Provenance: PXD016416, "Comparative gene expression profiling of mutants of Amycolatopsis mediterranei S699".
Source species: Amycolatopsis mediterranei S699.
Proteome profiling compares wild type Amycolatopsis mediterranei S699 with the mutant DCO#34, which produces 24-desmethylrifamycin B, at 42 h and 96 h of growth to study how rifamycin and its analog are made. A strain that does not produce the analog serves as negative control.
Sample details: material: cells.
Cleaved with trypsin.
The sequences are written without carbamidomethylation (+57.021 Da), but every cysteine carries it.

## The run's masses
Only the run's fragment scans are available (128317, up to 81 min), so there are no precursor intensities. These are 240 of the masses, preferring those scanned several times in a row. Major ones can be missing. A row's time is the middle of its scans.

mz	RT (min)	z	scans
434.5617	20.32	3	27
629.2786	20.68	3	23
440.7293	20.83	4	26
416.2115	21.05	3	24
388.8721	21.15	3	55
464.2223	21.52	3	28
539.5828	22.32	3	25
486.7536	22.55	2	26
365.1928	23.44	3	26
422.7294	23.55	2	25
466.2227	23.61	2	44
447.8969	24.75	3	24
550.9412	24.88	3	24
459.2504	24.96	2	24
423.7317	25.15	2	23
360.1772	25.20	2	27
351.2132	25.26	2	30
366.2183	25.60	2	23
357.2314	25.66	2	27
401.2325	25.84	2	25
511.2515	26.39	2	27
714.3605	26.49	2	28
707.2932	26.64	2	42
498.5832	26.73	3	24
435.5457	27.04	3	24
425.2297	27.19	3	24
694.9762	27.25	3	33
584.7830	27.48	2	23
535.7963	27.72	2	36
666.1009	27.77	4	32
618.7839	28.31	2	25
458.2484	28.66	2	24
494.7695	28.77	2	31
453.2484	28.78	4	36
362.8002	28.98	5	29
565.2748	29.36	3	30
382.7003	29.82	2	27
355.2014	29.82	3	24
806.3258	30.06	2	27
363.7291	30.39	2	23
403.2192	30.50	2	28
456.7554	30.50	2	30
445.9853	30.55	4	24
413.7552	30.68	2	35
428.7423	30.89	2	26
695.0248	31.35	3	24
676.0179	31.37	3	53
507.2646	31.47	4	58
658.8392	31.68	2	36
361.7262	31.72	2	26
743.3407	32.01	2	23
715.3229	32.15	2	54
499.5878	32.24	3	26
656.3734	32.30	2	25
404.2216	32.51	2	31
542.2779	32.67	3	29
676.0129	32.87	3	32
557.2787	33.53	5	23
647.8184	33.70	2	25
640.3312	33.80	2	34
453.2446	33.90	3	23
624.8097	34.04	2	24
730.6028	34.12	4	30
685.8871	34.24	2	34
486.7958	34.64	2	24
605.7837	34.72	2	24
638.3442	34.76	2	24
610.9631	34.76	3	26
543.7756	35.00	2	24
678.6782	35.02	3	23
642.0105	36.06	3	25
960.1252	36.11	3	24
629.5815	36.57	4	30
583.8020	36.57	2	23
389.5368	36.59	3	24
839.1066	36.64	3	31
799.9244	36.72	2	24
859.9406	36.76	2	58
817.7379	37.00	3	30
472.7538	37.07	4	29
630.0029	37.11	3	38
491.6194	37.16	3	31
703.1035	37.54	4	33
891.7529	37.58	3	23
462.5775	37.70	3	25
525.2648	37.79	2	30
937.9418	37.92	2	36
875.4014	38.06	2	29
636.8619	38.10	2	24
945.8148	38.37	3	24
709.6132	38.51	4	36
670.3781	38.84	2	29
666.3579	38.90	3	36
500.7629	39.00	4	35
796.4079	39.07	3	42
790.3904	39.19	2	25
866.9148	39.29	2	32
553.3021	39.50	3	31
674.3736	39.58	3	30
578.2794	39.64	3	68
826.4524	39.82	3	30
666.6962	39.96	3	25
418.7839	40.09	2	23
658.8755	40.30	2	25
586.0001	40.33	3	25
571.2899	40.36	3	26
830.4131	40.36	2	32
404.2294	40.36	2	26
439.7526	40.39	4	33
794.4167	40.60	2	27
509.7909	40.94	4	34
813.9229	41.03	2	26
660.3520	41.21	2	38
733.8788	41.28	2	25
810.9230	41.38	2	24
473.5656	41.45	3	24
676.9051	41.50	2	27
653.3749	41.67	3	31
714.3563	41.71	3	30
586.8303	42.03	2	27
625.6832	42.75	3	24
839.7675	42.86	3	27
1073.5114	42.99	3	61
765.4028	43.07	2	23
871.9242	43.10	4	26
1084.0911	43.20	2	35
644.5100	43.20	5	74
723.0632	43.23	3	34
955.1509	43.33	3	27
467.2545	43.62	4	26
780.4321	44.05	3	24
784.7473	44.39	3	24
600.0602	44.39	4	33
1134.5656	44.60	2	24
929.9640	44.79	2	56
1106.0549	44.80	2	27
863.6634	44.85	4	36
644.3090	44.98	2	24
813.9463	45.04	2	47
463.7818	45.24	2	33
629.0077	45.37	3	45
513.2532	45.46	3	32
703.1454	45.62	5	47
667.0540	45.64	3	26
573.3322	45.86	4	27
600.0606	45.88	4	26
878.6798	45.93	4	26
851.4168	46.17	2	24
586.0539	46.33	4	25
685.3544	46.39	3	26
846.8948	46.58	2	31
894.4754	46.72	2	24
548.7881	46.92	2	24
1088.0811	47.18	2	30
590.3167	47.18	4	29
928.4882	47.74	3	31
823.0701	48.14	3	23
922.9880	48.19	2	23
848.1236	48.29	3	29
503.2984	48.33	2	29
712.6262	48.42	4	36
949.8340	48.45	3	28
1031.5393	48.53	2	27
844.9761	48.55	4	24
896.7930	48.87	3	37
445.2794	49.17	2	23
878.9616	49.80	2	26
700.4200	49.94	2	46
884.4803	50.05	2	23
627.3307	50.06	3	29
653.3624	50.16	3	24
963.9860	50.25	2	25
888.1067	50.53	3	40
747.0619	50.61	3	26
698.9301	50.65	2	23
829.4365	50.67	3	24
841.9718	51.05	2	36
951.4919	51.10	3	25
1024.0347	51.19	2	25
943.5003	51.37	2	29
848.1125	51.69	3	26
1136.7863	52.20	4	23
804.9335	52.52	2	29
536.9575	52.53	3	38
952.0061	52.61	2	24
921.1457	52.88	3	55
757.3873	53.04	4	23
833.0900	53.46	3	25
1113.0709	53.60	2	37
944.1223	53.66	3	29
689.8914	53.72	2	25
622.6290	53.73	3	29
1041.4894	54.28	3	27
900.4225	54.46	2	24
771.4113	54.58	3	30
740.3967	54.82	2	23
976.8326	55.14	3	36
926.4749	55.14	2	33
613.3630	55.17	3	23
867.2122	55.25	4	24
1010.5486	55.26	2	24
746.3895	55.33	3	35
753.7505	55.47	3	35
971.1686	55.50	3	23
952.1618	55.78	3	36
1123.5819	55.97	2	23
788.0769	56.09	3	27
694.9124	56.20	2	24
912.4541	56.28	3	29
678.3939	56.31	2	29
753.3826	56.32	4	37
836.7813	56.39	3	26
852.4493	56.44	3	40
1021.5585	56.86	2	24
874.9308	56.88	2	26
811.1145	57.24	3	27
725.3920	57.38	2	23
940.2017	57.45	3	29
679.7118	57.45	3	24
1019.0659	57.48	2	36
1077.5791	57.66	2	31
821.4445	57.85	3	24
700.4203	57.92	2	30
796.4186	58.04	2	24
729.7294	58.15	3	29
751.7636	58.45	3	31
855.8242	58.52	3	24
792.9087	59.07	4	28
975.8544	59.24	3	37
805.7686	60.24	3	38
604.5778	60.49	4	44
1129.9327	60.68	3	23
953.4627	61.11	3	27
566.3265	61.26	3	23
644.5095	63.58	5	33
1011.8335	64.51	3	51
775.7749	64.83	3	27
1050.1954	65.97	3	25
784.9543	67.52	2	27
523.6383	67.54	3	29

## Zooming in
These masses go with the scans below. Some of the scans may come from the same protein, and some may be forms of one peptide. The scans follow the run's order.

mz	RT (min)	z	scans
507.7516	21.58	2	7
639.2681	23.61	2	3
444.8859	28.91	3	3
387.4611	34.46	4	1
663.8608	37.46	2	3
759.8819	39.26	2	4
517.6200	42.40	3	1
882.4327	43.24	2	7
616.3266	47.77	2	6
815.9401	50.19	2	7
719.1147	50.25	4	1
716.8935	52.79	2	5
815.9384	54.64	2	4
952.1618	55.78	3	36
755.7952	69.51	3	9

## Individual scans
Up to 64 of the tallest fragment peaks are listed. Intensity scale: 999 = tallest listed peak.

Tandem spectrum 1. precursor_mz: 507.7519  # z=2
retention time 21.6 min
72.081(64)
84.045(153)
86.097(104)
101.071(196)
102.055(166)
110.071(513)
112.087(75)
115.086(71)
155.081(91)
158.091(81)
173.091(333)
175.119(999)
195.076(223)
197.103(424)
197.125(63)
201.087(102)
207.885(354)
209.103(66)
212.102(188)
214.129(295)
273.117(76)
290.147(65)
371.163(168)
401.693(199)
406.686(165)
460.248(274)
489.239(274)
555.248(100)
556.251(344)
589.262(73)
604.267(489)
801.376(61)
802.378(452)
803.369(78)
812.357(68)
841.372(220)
Annotated peaks:
| m/z | ion |
|---|---|
| 175.119 | y1 +R |
| 290.147 | y2 +D |
| 460.248 | y4 +AV |
| 801.376 | y7 +PED |
| 214.129 | b2 +GR |
| 555.248 | b5 +PED |
| 158.091 | y1-NH3 |
| 273.117 | y2-NH3 |
| 197.103 | b2-NH3 |
| 212.102 | b4-NH3²⁺ |
| 72.081 | Imm-V |
| 84.045 | Imm-E-H2O |
| 102.055 | Imm-E |
| 112.087 | Imm-R-NH3 |
Call: GRPEDAVDR [0.99]
Source protein: Microsomal epoxide hydrolase (RAM_40085, A0A9R0UD15)

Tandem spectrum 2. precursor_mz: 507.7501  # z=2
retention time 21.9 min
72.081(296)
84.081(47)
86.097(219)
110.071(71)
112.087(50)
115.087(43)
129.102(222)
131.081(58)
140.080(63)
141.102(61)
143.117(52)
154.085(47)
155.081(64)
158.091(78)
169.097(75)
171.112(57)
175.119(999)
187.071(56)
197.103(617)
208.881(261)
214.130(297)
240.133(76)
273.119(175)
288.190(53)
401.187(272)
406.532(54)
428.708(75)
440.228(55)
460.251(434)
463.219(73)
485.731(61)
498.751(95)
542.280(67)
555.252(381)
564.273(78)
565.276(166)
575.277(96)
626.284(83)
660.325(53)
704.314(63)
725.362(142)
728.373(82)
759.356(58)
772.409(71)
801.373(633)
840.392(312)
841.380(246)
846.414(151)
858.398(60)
Same precursor as scan 1 and at about the same time. The peaks in common include that scan's b2, b5, y1, y4 and y7.
Annotated peaks:
| m/z | ion |
|---|---|
| 175.119 | y1 +R |
| 460.251 | y4 +AVD |
| 575.277 | y5 +D |
| 704.314 | y6 +E |
| 801.373 | y7 +P |
| 401.187 | y7²⁺ |
| 214.130 | b2 +GR |
| 440.228 | b4 +PE |
| 555.252 | b5 +D |
| 626.284 | b6 +A |
| 725.362 | b7 +V |
| 840.392 | b8 +D |
| 158.091 | y1-NH3 |
| 273.119 | y2-NH3 |
| 197.103 | b2-NH3 |
| 498.751 | precursor-H2O²⁺ |
| 143.117 | AV-CO internal |
| 171.112 | AV internal |
| 187.071 | DA internal |
| 72.081 | Imm-V |
| 112.087 | Imm-R-NH3 |
Call: GRPEDAVDR [0.99]
Source protein: Microsomal epoxide hydrolase (RAM_40085, A0A9R0UD15)

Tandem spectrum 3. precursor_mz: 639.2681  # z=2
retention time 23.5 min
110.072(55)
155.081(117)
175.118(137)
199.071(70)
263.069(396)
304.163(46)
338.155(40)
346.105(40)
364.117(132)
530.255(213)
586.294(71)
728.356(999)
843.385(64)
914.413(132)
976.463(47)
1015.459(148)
Annotated peaks:
| m/z | ion |
|---|---|
| 175.118 | y1 +R |
| 304.163 | y2 +E |
| 530.255 | y4 +PE |
| 728.356 | y6 +PT |
| 843.385 | y7 +D |
| 914.413 | y8 +A |
| 1015.459 | y9 +T |
| 263.069 | b2 +M[+15.9949]D |
| 364.117 | b3 +T |
| 199.071 | b2-CH4SO |
| 346.105 | b3-H2O |
Call: M[+15.9949]DTADPTPEER [0.99]
Source protein: Microsomal epoxide hydrolase (RAM_40085, A0A9R0UD15)

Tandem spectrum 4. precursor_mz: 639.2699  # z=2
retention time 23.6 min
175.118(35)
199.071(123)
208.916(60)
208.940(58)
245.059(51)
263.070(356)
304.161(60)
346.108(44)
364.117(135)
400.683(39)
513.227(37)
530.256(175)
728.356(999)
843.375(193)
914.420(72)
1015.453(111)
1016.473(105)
Same precursor as scan 3 and at about the same time. The peaks in common include that scan's b2, b3, y1, y2, y4, y6, y7 and y8.
Annotated peaks:
| m/z | ion |
|---|---|
| 175.118 | y1 +R |
| 304.161 | y2 +E |
| 530.256 | y4 +PE |
| 728.356 | y6 +PT |
| 843.375 | y7 +D |
| 914.420 | y8 +A |
| 263.070 | b2 +M[+15.9949]D |
| 364.117 | b3 +T |
| 513.227 | y4-NH3 |
| 199.071 | b2-CH4SO |
| 245.059 | b2-H2O |
| 346.108 | b3-H2O |
Call: M[+15.9949]DTADPTPEER [0.99]
Source protein: Microsomal epoxide hydrolase (RAM_40085, A0A9R0UD15)

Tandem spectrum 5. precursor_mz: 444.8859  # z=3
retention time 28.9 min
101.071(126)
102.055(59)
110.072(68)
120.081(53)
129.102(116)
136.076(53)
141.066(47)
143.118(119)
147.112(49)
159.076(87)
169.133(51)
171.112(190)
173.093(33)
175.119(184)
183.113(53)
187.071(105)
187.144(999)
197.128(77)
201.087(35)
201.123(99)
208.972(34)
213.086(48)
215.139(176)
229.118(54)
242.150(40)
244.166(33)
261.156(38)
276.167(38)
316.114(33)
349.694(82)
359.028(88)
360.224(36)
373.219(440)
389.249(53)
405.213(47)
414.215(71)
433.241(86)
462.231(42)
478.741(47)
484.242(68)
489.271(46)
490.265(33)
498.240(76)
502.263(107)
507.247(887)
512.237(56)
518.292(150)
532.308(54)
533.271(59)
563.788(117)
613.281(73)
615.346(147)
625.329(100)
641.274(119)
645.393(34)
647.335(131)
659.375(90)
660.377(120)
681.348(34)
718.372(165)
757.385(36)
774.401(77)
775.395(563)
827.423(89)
Annotated peaks: no assignments
Call: unknown
Seems to contain ions of: LGAEEITR, charge 2, m/z 444.74; its peaks: b2 171.112, y1 175.119, b3 242.150, y2 276.167, y3 389.249, y4 518.292, y5 647.335, y6 718.372, y7 775.395

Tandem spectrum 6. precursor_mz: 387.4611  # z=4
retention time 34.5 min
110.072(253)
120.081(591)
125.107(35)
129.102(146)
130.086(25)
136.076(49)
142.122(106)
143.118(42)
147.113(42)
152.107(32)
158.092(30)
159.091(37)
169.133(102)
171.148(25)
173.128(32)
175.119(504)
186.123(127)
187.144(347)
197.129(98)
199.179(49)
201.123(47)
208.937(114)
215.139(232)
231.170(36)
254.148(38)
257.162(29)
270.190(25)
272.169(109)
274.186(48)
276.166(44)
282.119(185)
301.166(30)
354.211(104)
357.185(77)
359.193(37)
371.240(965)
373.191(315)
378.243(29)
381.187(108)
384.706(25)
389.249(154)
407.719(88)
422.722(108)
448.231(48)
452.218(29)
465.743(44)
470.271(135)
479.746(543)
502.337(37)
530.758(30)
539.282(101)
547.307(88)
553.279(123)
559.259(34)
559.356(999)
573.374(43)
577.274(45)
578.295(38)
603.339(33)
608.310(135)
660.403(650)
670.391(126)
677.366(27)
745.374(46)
Annotated peaks:
| m/z | ion |
|---|---|
| 175.119 | y1 +R |
| 274.186 | y2 +V |
| 371.240 | y3 +P |
| 186.123 | y3²⁺ |
| 282.119 | b3 +SGH |
| 381.187 | b4 +V |
| 452.218 | b5 +A |
| 608.310 | b7 +GV |
| 745.374 | b8 +H |
| 373.191 | b8²⁺ |
| 422.722 | b9²⁺ +V |
| 479.746 | b10²⁺ +N |
| 553.279 | b11²⁺ +F |
| 158.092 | y1-NH3 |
| 257.162 | y2-NH3 |
| 354.211 | y3-NH3 |
| 169.133 | PV-CO internal |
| 197.129 | PV internal |
| 110.072 | Imm-H |
| 120.081 | Imm-F |
Call: SGHVAGVHVNFAPVR [0.99]
Source protein: Microsomal epoxide hydrolase (RAM_40085, A0A9R0UD15)

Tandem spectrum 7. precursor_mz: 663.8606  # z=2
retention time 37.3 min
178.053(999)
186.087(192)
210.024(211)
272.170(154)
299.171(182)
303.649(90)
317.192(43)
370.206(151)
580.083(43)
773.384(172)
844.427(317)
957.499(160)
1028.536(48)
Annotated peaks:
| m/z | ion |
|---|---|
| 317.192 | y3 +AAR |
| 773.384 | y8 |
| 844.427 | y9 +A |
| 957.499 | y10 +I |
| 1028.536 | y11 +A |
| 186.087 | b2 +AN |
| 299.171 | b3 +L |
| 370.206 | b4 +A |
Call: ANLAIAGGNLDAAR [0.90]
Source protein: Anti-sigma-D factor RsdA sigma factor binding region domain-containing protein (RAM_03930, A0A9R0NRH8)

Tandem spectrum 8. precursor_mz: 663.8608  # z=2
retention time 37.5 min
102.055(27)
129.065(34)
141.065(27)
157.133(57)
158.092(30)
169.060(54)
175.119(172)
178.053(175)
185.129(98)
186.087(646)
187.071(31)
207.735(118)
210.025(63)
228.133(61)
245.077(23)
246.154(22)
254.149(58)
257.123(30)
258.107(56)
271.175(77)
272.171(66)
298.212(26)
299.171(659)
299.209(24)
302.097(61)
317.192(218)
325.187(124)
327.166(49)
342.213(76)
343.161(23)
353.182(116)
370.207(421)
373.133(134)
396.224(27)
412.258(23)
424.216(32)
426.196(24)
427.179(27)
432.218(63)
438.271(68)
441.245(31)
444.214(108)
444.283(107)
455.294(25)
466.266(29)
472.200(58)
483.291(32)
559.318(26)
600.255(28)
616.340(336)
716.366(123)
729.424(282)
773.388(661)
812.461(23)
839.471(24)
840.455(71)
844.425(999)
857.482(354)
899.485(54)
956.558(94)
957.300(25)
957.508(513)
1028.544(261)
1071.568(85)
The same precursor as scan 7 and at about the same time. Shared peaks include that scan's b2, b3, b4, y3, y8, y9, y10 and y11.
Annotated peaks:
| m/z | ion |
|---|---|
| 175.119 | y1 +R |
| 246.154 | y2 +A |
| 317.192 | y3 +A |
| 432.218 | y4 +D |
| 716.366 | y7 +GNL |
| 773.388 | y8 +G |
| 844.425 | y9 +A |
| 957.508 | y10 +I |
| 1028.544 | y11 +A |
| 186.087 | b2 +AN |
| 299.171 | b3 +L |
| 370.207 | b4 +A |
| 483.291 | b5 +I |
| 169.060 | b2-NH3 |
| 353.182 | b4-NH3 |
| 466.266 | b5-NH3 |
| 158.092 | a2 |
| 271.175 | a3 |
| 342.213 | a4 |
| 455.294 | a5 |
| 157.133 | LA-CO internal |
| 185.129 | LA internal |
| 187.071 | DA internal |
| 228.133 | NL internal |
| 298.212 | LAI internal |
| 343.161 | NLD internal |
Call: ANLAIAGGNLDAAR [0.99]
Source protein: Anti-sigma-D factor RsdA sigma factor binding region domain-containing protein (RAM_03930, A0A9R0NRH8)
Apparently also in the isolation window: AGEDVQIGDVAVR, charge 2, m/z 664.84; its peaks: b2 129.065, b3 258.107, b4 373.133, b5 472.200, y5 559.318, y6 616.340, y7 729.424, y8 857.482

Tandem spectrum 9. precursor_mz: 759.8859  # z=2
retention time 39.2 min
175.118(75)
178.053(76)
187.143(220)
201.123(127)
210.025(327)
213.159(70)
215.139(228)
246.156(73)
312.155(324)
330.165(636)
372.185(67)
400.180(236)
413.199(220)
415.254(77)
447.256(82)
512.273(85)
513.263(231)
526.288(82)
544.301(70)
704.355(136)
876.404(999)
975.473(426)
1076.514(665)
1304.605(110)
Annotated peaks: no assignments
Call: unidentified

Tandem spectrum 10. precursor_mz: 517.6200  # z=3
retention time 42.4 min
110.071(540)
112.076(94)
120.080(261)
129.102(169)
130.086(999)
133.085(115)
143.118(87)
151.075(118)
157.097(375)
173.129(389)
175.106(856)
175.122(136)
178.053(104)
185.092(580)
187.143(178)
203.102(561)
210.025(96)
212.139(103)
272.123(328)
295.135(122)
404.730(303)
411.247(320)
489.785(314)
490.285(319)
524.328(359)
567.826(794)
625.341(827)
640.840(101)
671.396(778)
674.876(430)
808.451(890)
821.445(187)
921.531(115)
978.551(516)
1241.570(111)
Annotated peaks:
| m/z | ion |
|---|---|
| 175.122 | y1 +R |
| 411.247 | y3 +HV |
| 524.328 | y4 +L |
| 671.396 | y5 +F |
| 808.451 | y6 +H |
| 404.730 | y6²⁺ |
| 921.531 | y7 +L |
| 978.551 | y8 +G |
| 489.785 | y8²⁺ |
| 567.826 | y10²⁺ +GV |
| 625.341 | y11²⁺ +D |
| 674.876 | y12²⁺ +V |
| 203.102 | b2 +TT |
| 185.092 | b2-H2O |
| 175.106 | a2 |
| 129.102 | GV-CO internal |
| 157.097 | GV internal |
| 272.123 | VDG internal |
| 110.071 | Imm-H |
| 120.080 | Imm-F |
| 490.285 | y8²⁺ M+1 |
Call: TTVDGVGLHFLHVR [0.99]
Source protein: Microsomal epoxide hydrolase (RAM_40085, A0A9R0UD15)

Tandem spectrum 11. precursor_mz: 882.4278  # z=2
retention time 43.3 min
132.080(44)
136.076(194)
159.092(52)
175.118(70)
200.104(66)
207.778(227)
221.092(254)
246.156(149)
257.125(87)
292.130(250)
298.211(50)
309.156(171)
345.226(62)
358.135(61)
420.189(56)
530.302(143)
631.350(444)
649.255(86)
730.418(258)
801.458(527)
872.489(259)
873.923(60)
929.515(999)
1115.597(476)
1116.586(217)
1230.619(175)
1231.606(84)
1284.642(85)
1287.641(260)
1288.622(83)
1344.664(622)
Annotated peaks:
| m/z | ion |
|---|---|
| 175.118 | y1 +R |
| 246.156 | y2 +A |
| 345.226 | y3 +V |
| 530.302 | y5 +NA |
| 631.350 | y6 +T |
| 730.418 | y7 +V |
| 801.458 | y8 +A |
| 872.489 | y9 +A |
| 929.515 | y10 +G |
| 1115.597 | y11 +W |
| 1230.619 | y12 +D |
| 1287.641 | y13 +G |
| 1344.664 | y14 +G |
| 221.092 | b2 +YG |
| 292.130 | b3 +A |
| 420.189 | b4 +Q |
| 649.255 | b7 +GGD |
| 873.923 | precursor-NH3²⁺ |
| 200.104 | AQ internal |
| 257.125 | GAQ internal |
| 358.135 | QGGD internal |
| 136.076 | Imm-Y |
| 159.092 | Imm-W |
Call: YGAQGGDWGAAVTNAVAR [0.99]
Source protein: Microsomal epoxide hydrolase (RAM_40085, A0A9R0UD15)

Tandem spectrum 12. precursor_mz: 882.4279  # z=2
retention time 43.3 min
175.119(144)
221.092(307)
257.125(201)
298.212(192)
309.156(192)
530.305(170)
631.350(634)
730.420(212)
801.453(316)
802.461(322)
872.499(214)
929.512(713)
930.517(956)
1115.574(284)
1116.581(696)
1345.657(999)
Same precursor as scan 11 and at about the same time. The peaks in common include that scan's b2, y1, y5, y6, y7, y8, y9 and y10.
Annotated peaks:
| m/z | ion |
|---|---|
| 175.119 | y1 +R |
| 530.305 | y5 |
| 631.350 | y6 +T |
| 730.420 | y7 +V |
| 801.453 | y8 +A |
| 872.499 | y9 +A |
| 929.512 | y10 +G |
| 221.092 | b2 +YG |
| 257.125 | GAQ internal |
| 802.461 | y8 M+1 |
Call: YGAQGGDWGAAVTNAVAR [0.99]
Source protein: Microsomal epoxide hydrolase (RAM_40085, A0A9R0UD15)

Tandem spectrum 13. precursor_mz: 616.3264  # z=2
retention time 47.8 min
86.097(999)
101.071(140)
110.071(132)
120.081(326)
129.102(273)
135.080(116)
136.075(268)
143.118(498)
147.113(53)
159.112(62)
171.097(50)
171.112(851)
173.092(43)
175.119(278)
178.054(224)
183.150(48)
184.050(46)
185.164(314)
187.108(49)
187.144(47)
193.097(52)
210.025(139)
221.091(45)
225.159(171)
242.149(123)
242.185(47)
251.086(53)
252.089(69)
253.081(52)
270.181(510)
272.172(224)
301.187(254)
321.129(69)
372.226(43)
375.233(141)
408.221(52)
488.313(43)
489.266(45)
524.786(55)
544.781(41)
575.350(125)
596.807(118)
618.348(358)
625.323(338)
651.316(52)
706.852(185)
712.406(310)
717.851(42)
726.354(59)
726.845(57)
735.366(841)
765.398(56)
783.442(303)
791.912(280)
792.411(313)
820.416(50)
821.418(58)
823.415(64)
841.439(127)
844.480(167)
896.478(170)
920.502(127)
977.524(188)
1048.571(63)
Annotated peaks: no assignments
Call: not identified

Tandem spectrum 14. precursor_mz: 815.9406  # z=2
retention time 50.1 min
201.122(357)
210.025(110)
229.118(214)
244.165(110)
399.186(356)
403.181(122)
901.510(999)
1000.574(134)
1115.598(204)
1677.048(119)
Annotated peaks:
| m/z | ion |
|---|---|
| 244.165 | y2 +PK |
| 901.510 | y9 |
| 1000.574 | y10 +V |
| 1115.598 | y11 +D |
| 229.118 | b2 +DL |
| 399.186 | b4-H2O |
| 201.122 | a2 |
| 403.181 | STVD internal |
Call: DLSTVDVPAGVSVFPK [0.90]
Source protein: Microsomal epoxide hydrolase (RAM_40085, A0A9R0UD15)

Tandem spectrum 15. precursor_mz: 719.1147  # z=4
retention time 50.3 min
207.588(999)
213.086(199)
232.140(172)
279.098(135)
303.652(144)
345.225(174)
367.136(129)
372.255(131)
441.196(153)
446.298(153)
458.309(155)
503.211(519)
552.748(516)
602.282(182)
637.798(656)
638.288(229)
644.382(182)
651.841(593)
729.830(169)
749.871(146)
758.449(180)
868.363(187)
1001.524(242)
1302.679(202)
Annotated peaks:
| m/z | ion |
|---|---|
| 758.449 | y7 |
| 1001.524 | y9 +GW |
| 1302.679 | y12 +PGF |
| 651.841 | y12²⁺ |
| 367.136 | b4 |
| 868.363 | b9 |
| 503.211 | b10²⁺ +H |
| 552.748 | b11²⁺ +V |
| 602.282 | b12²⁺ +V |
| 637.798 | b13²⁺ +A |
| 729.830 | b15²⁺ +PS |
| 213.086 | DP internal |
Call: HGGDPADAFHVVAPSLPGFGWSDKPALK [0.90]
Source protein: Microsomal epoxide hydrolase (RAM_40085, A0A9R0UD15)

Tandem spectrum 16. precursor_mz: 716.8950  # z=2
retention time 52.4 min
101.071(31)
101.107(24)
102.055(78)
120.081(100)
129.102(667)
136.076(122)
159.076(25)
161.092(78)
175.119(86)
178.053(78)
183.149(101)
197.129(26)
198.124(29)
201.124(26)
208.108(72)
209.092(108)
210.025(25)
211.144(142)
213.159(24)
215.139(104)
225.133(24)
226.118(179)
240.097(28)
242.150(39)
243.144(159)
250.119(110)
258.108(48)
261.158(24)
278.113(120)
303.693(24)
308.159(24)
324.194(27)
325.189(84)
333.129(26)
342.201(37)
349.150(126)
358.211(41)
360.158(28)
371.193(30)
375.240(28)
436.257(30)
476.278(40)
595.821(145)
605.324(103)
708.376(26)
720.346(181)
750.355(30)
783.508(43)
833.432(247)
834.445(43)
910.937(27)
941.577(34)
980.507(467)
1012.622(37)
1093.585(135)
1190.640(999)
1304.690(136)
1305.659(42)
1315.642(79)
Annotated peaks: no assignments
Call: none found

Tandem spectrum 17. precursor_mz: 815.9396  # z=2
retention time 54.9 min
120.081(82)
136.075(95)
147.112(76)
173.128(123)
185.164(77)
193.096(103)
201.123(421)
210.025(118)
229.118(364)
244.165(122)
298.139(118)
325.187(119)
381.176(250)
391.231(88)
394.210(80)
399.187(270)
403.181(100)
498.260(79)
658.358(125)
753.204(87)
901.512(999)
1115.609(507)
The same precursor as scan 14, but 5 min later. Recurring here: that scan's b2, y2, y9 and y11.
Annotated peaks:
| m/z | ion |
|---|---|
| 147.112 | y1 +K |
| 244.165 | y2 +P |
| 391.231 | y3 +F |
| 901.512 | y9 |
| 1115.609 | y11 +DV |
| 229.118 | b2 +DL |
| 298.139 | b3-H2O |
| 399.187 | b4-H2O |
| 498.260 | b5-H2O |
| 201.123 | a2 |
| 325.187 | VPAG internal |
| 403.181 | STVD internal |
| 120.081 | Imm-F |
Call: DLSTVDVPAGVSVFPK [0.90]
Source protein: Microsomal epoxide hydrolase (RAM_40085, A0A9R0UD15)

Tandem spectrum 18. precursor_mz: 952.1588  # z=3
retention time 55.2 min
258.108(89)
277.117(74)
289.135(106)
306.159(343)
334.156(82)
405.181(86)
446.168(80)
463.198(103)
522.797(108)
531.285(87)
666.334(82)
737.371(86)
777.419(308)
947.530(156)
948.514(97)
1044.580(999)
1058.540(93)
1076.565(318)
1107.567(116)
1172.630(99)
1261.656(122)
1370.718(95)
Annotated peaks:
| m/z | ion |
|---|---|
| 531.285 | y4 |
| 777.419 | y6 +FV |
| 947.530 | y8 +GL |
| 1044.580 | y9 +P |
| 522.797 | y9²⁺ |
| 1172.630 | y10 +Q |
| 334.156 | b2 +WF |
| 463.198 | b3 +E |
| 306.159 | a2 |
| 258.108 | EQ internal |
| 277.117 | FE internal |
Call: WFEQLPVGGHFAALEQPGLFVEQVR [0.90]
Source protein: Microsomal epoxide hydrolase (RAM_40085, A0A9R0UD15)

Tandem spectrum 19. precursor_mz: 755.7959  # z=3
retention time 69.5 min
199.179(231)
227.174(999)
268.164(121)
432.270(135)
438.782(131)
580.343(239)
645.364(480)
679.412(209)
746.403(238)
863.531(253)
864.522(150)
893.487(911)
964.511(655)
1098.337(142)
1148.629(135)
Annotated peaks:
| m/z | ion |
|---|---|
| 645.364 | y7 |
| 746.403 | y8 +T |
| 893.487 | y9 +F |
| 964.511 | y10 +A |
| 1148.629 | y12 +AI |
| 227.174 | b2 +LL |
| 199.179 | a2 |
| 268.164 | PVA internal |
Call: LLVPVAVAAAVLAIAFTGTGLAAR [0.90]
Source protein: Anti-sigma-D factor RsdA sigma factor binding region domain-containing protein (RAM_03930, A0A9R0NRH8)

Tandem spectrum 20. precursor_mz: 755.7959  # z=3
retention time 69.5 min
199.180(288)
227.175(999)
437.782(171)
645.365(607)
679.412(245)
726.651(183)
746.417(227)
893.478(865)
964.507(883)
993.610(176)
The same precursor as scan 19 and at about the same time. Recurring here: that scan's b2, y7, y8, y9 and y10.
Annotated peaks:
| m/z | ion |
|---|---|
| 645.365 | y7 |
| 746.417 | y8 +T |
| 893.478 | y9 +F |
| 964.507 | y10 +A |
| 227.175 | b2 +LL |
| 199.180 | a2 |
Call: LLVPVAVAAAVLAIAFTGTGLAAR [0.60]
Source protein: Anti-sigma-D factor RsdA sigma factor binding region domain-containing protein (RAM_03930, A0A9R0NRH8), if the peptide is right

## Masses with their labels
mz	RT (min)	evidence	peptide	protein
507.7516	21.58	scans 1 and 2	GRPEDAVDR	Microsomal epoxide hydrolase (A0A9R0UD15)
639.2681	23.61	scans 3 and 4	M[+15.9949]DTADPTPEER	Microsomal epoxide hydrolase (A0A9R0UD15)
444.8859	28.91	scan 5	unknown	-
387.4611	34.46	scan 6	SGHVAGVHVNFAPVR	Microsomal epoxide hydrolase (A0A9R0UD15)
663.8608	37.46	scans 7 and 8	ANLAIAGGNLDAAR	Anti-sigma-D factor RsdA sigma factor binding region domain-containing protein (A0A9R0NRH8)
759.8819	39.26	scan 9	unknown	-
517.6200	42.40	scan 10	TTVDGVGLHFLHVR	Microsomal epoxide hydrolase (A0A9R0UD15)
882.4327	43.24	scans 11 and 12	YGAQGGDWGAAVTNAVAR	Microsomal epoxide hydrolase (A0A9R0UD15)
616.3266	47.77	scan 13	unknown	-
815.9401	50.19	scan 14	DLSTVDVPAGVSVFPK	Microsomal epoxide hydrolase (A0A9R0UD15)
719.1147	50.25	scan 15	HGGDPADAFHVVAPSLPGFGWSDKPALK	Microsomal epoxide hydrolase (A0A9R0UD15)
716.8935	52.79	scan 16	unknown	-
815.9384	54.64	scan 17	DLSTVDVPAGVSVFPK	Microsomal epoxide hydrolase (A0A9R0UD15)
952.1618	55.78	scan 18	WFEQLPVGGHFAALEQPGLFVEQVR	Microsomal epoxide hydrolase (A0A9R0UD15)
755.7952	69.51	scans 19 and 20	LLVPVAVAAAVLAIAFTGTGLAAR	Anti-sigma-D factor RsdA sigma factor binding region domain-containing protein (A0A9R0NRH8)

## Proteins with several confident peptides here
- Scans 1, 2, 3, 4, 6, 10, 11, 12, 14, 15, 17 and 18: 8 peptides of Microsomal epoxide hydrolase (RAM_40085, A0A9R0UD15). These scans cover residues 71-84, 119-146, 166-209, 263-271, 301-316 and 335-359 of its 366 residues.
- Scans 7, 8 and 19: 2 peptides of Anti-sigma-D factor RsdA sigma factor binding region domain-containing protein (RAM_03930, A0A9R0NRH8). These scans cover residues 105-128 and 164-177 of its 312 residues. Scan 20 may belong here too.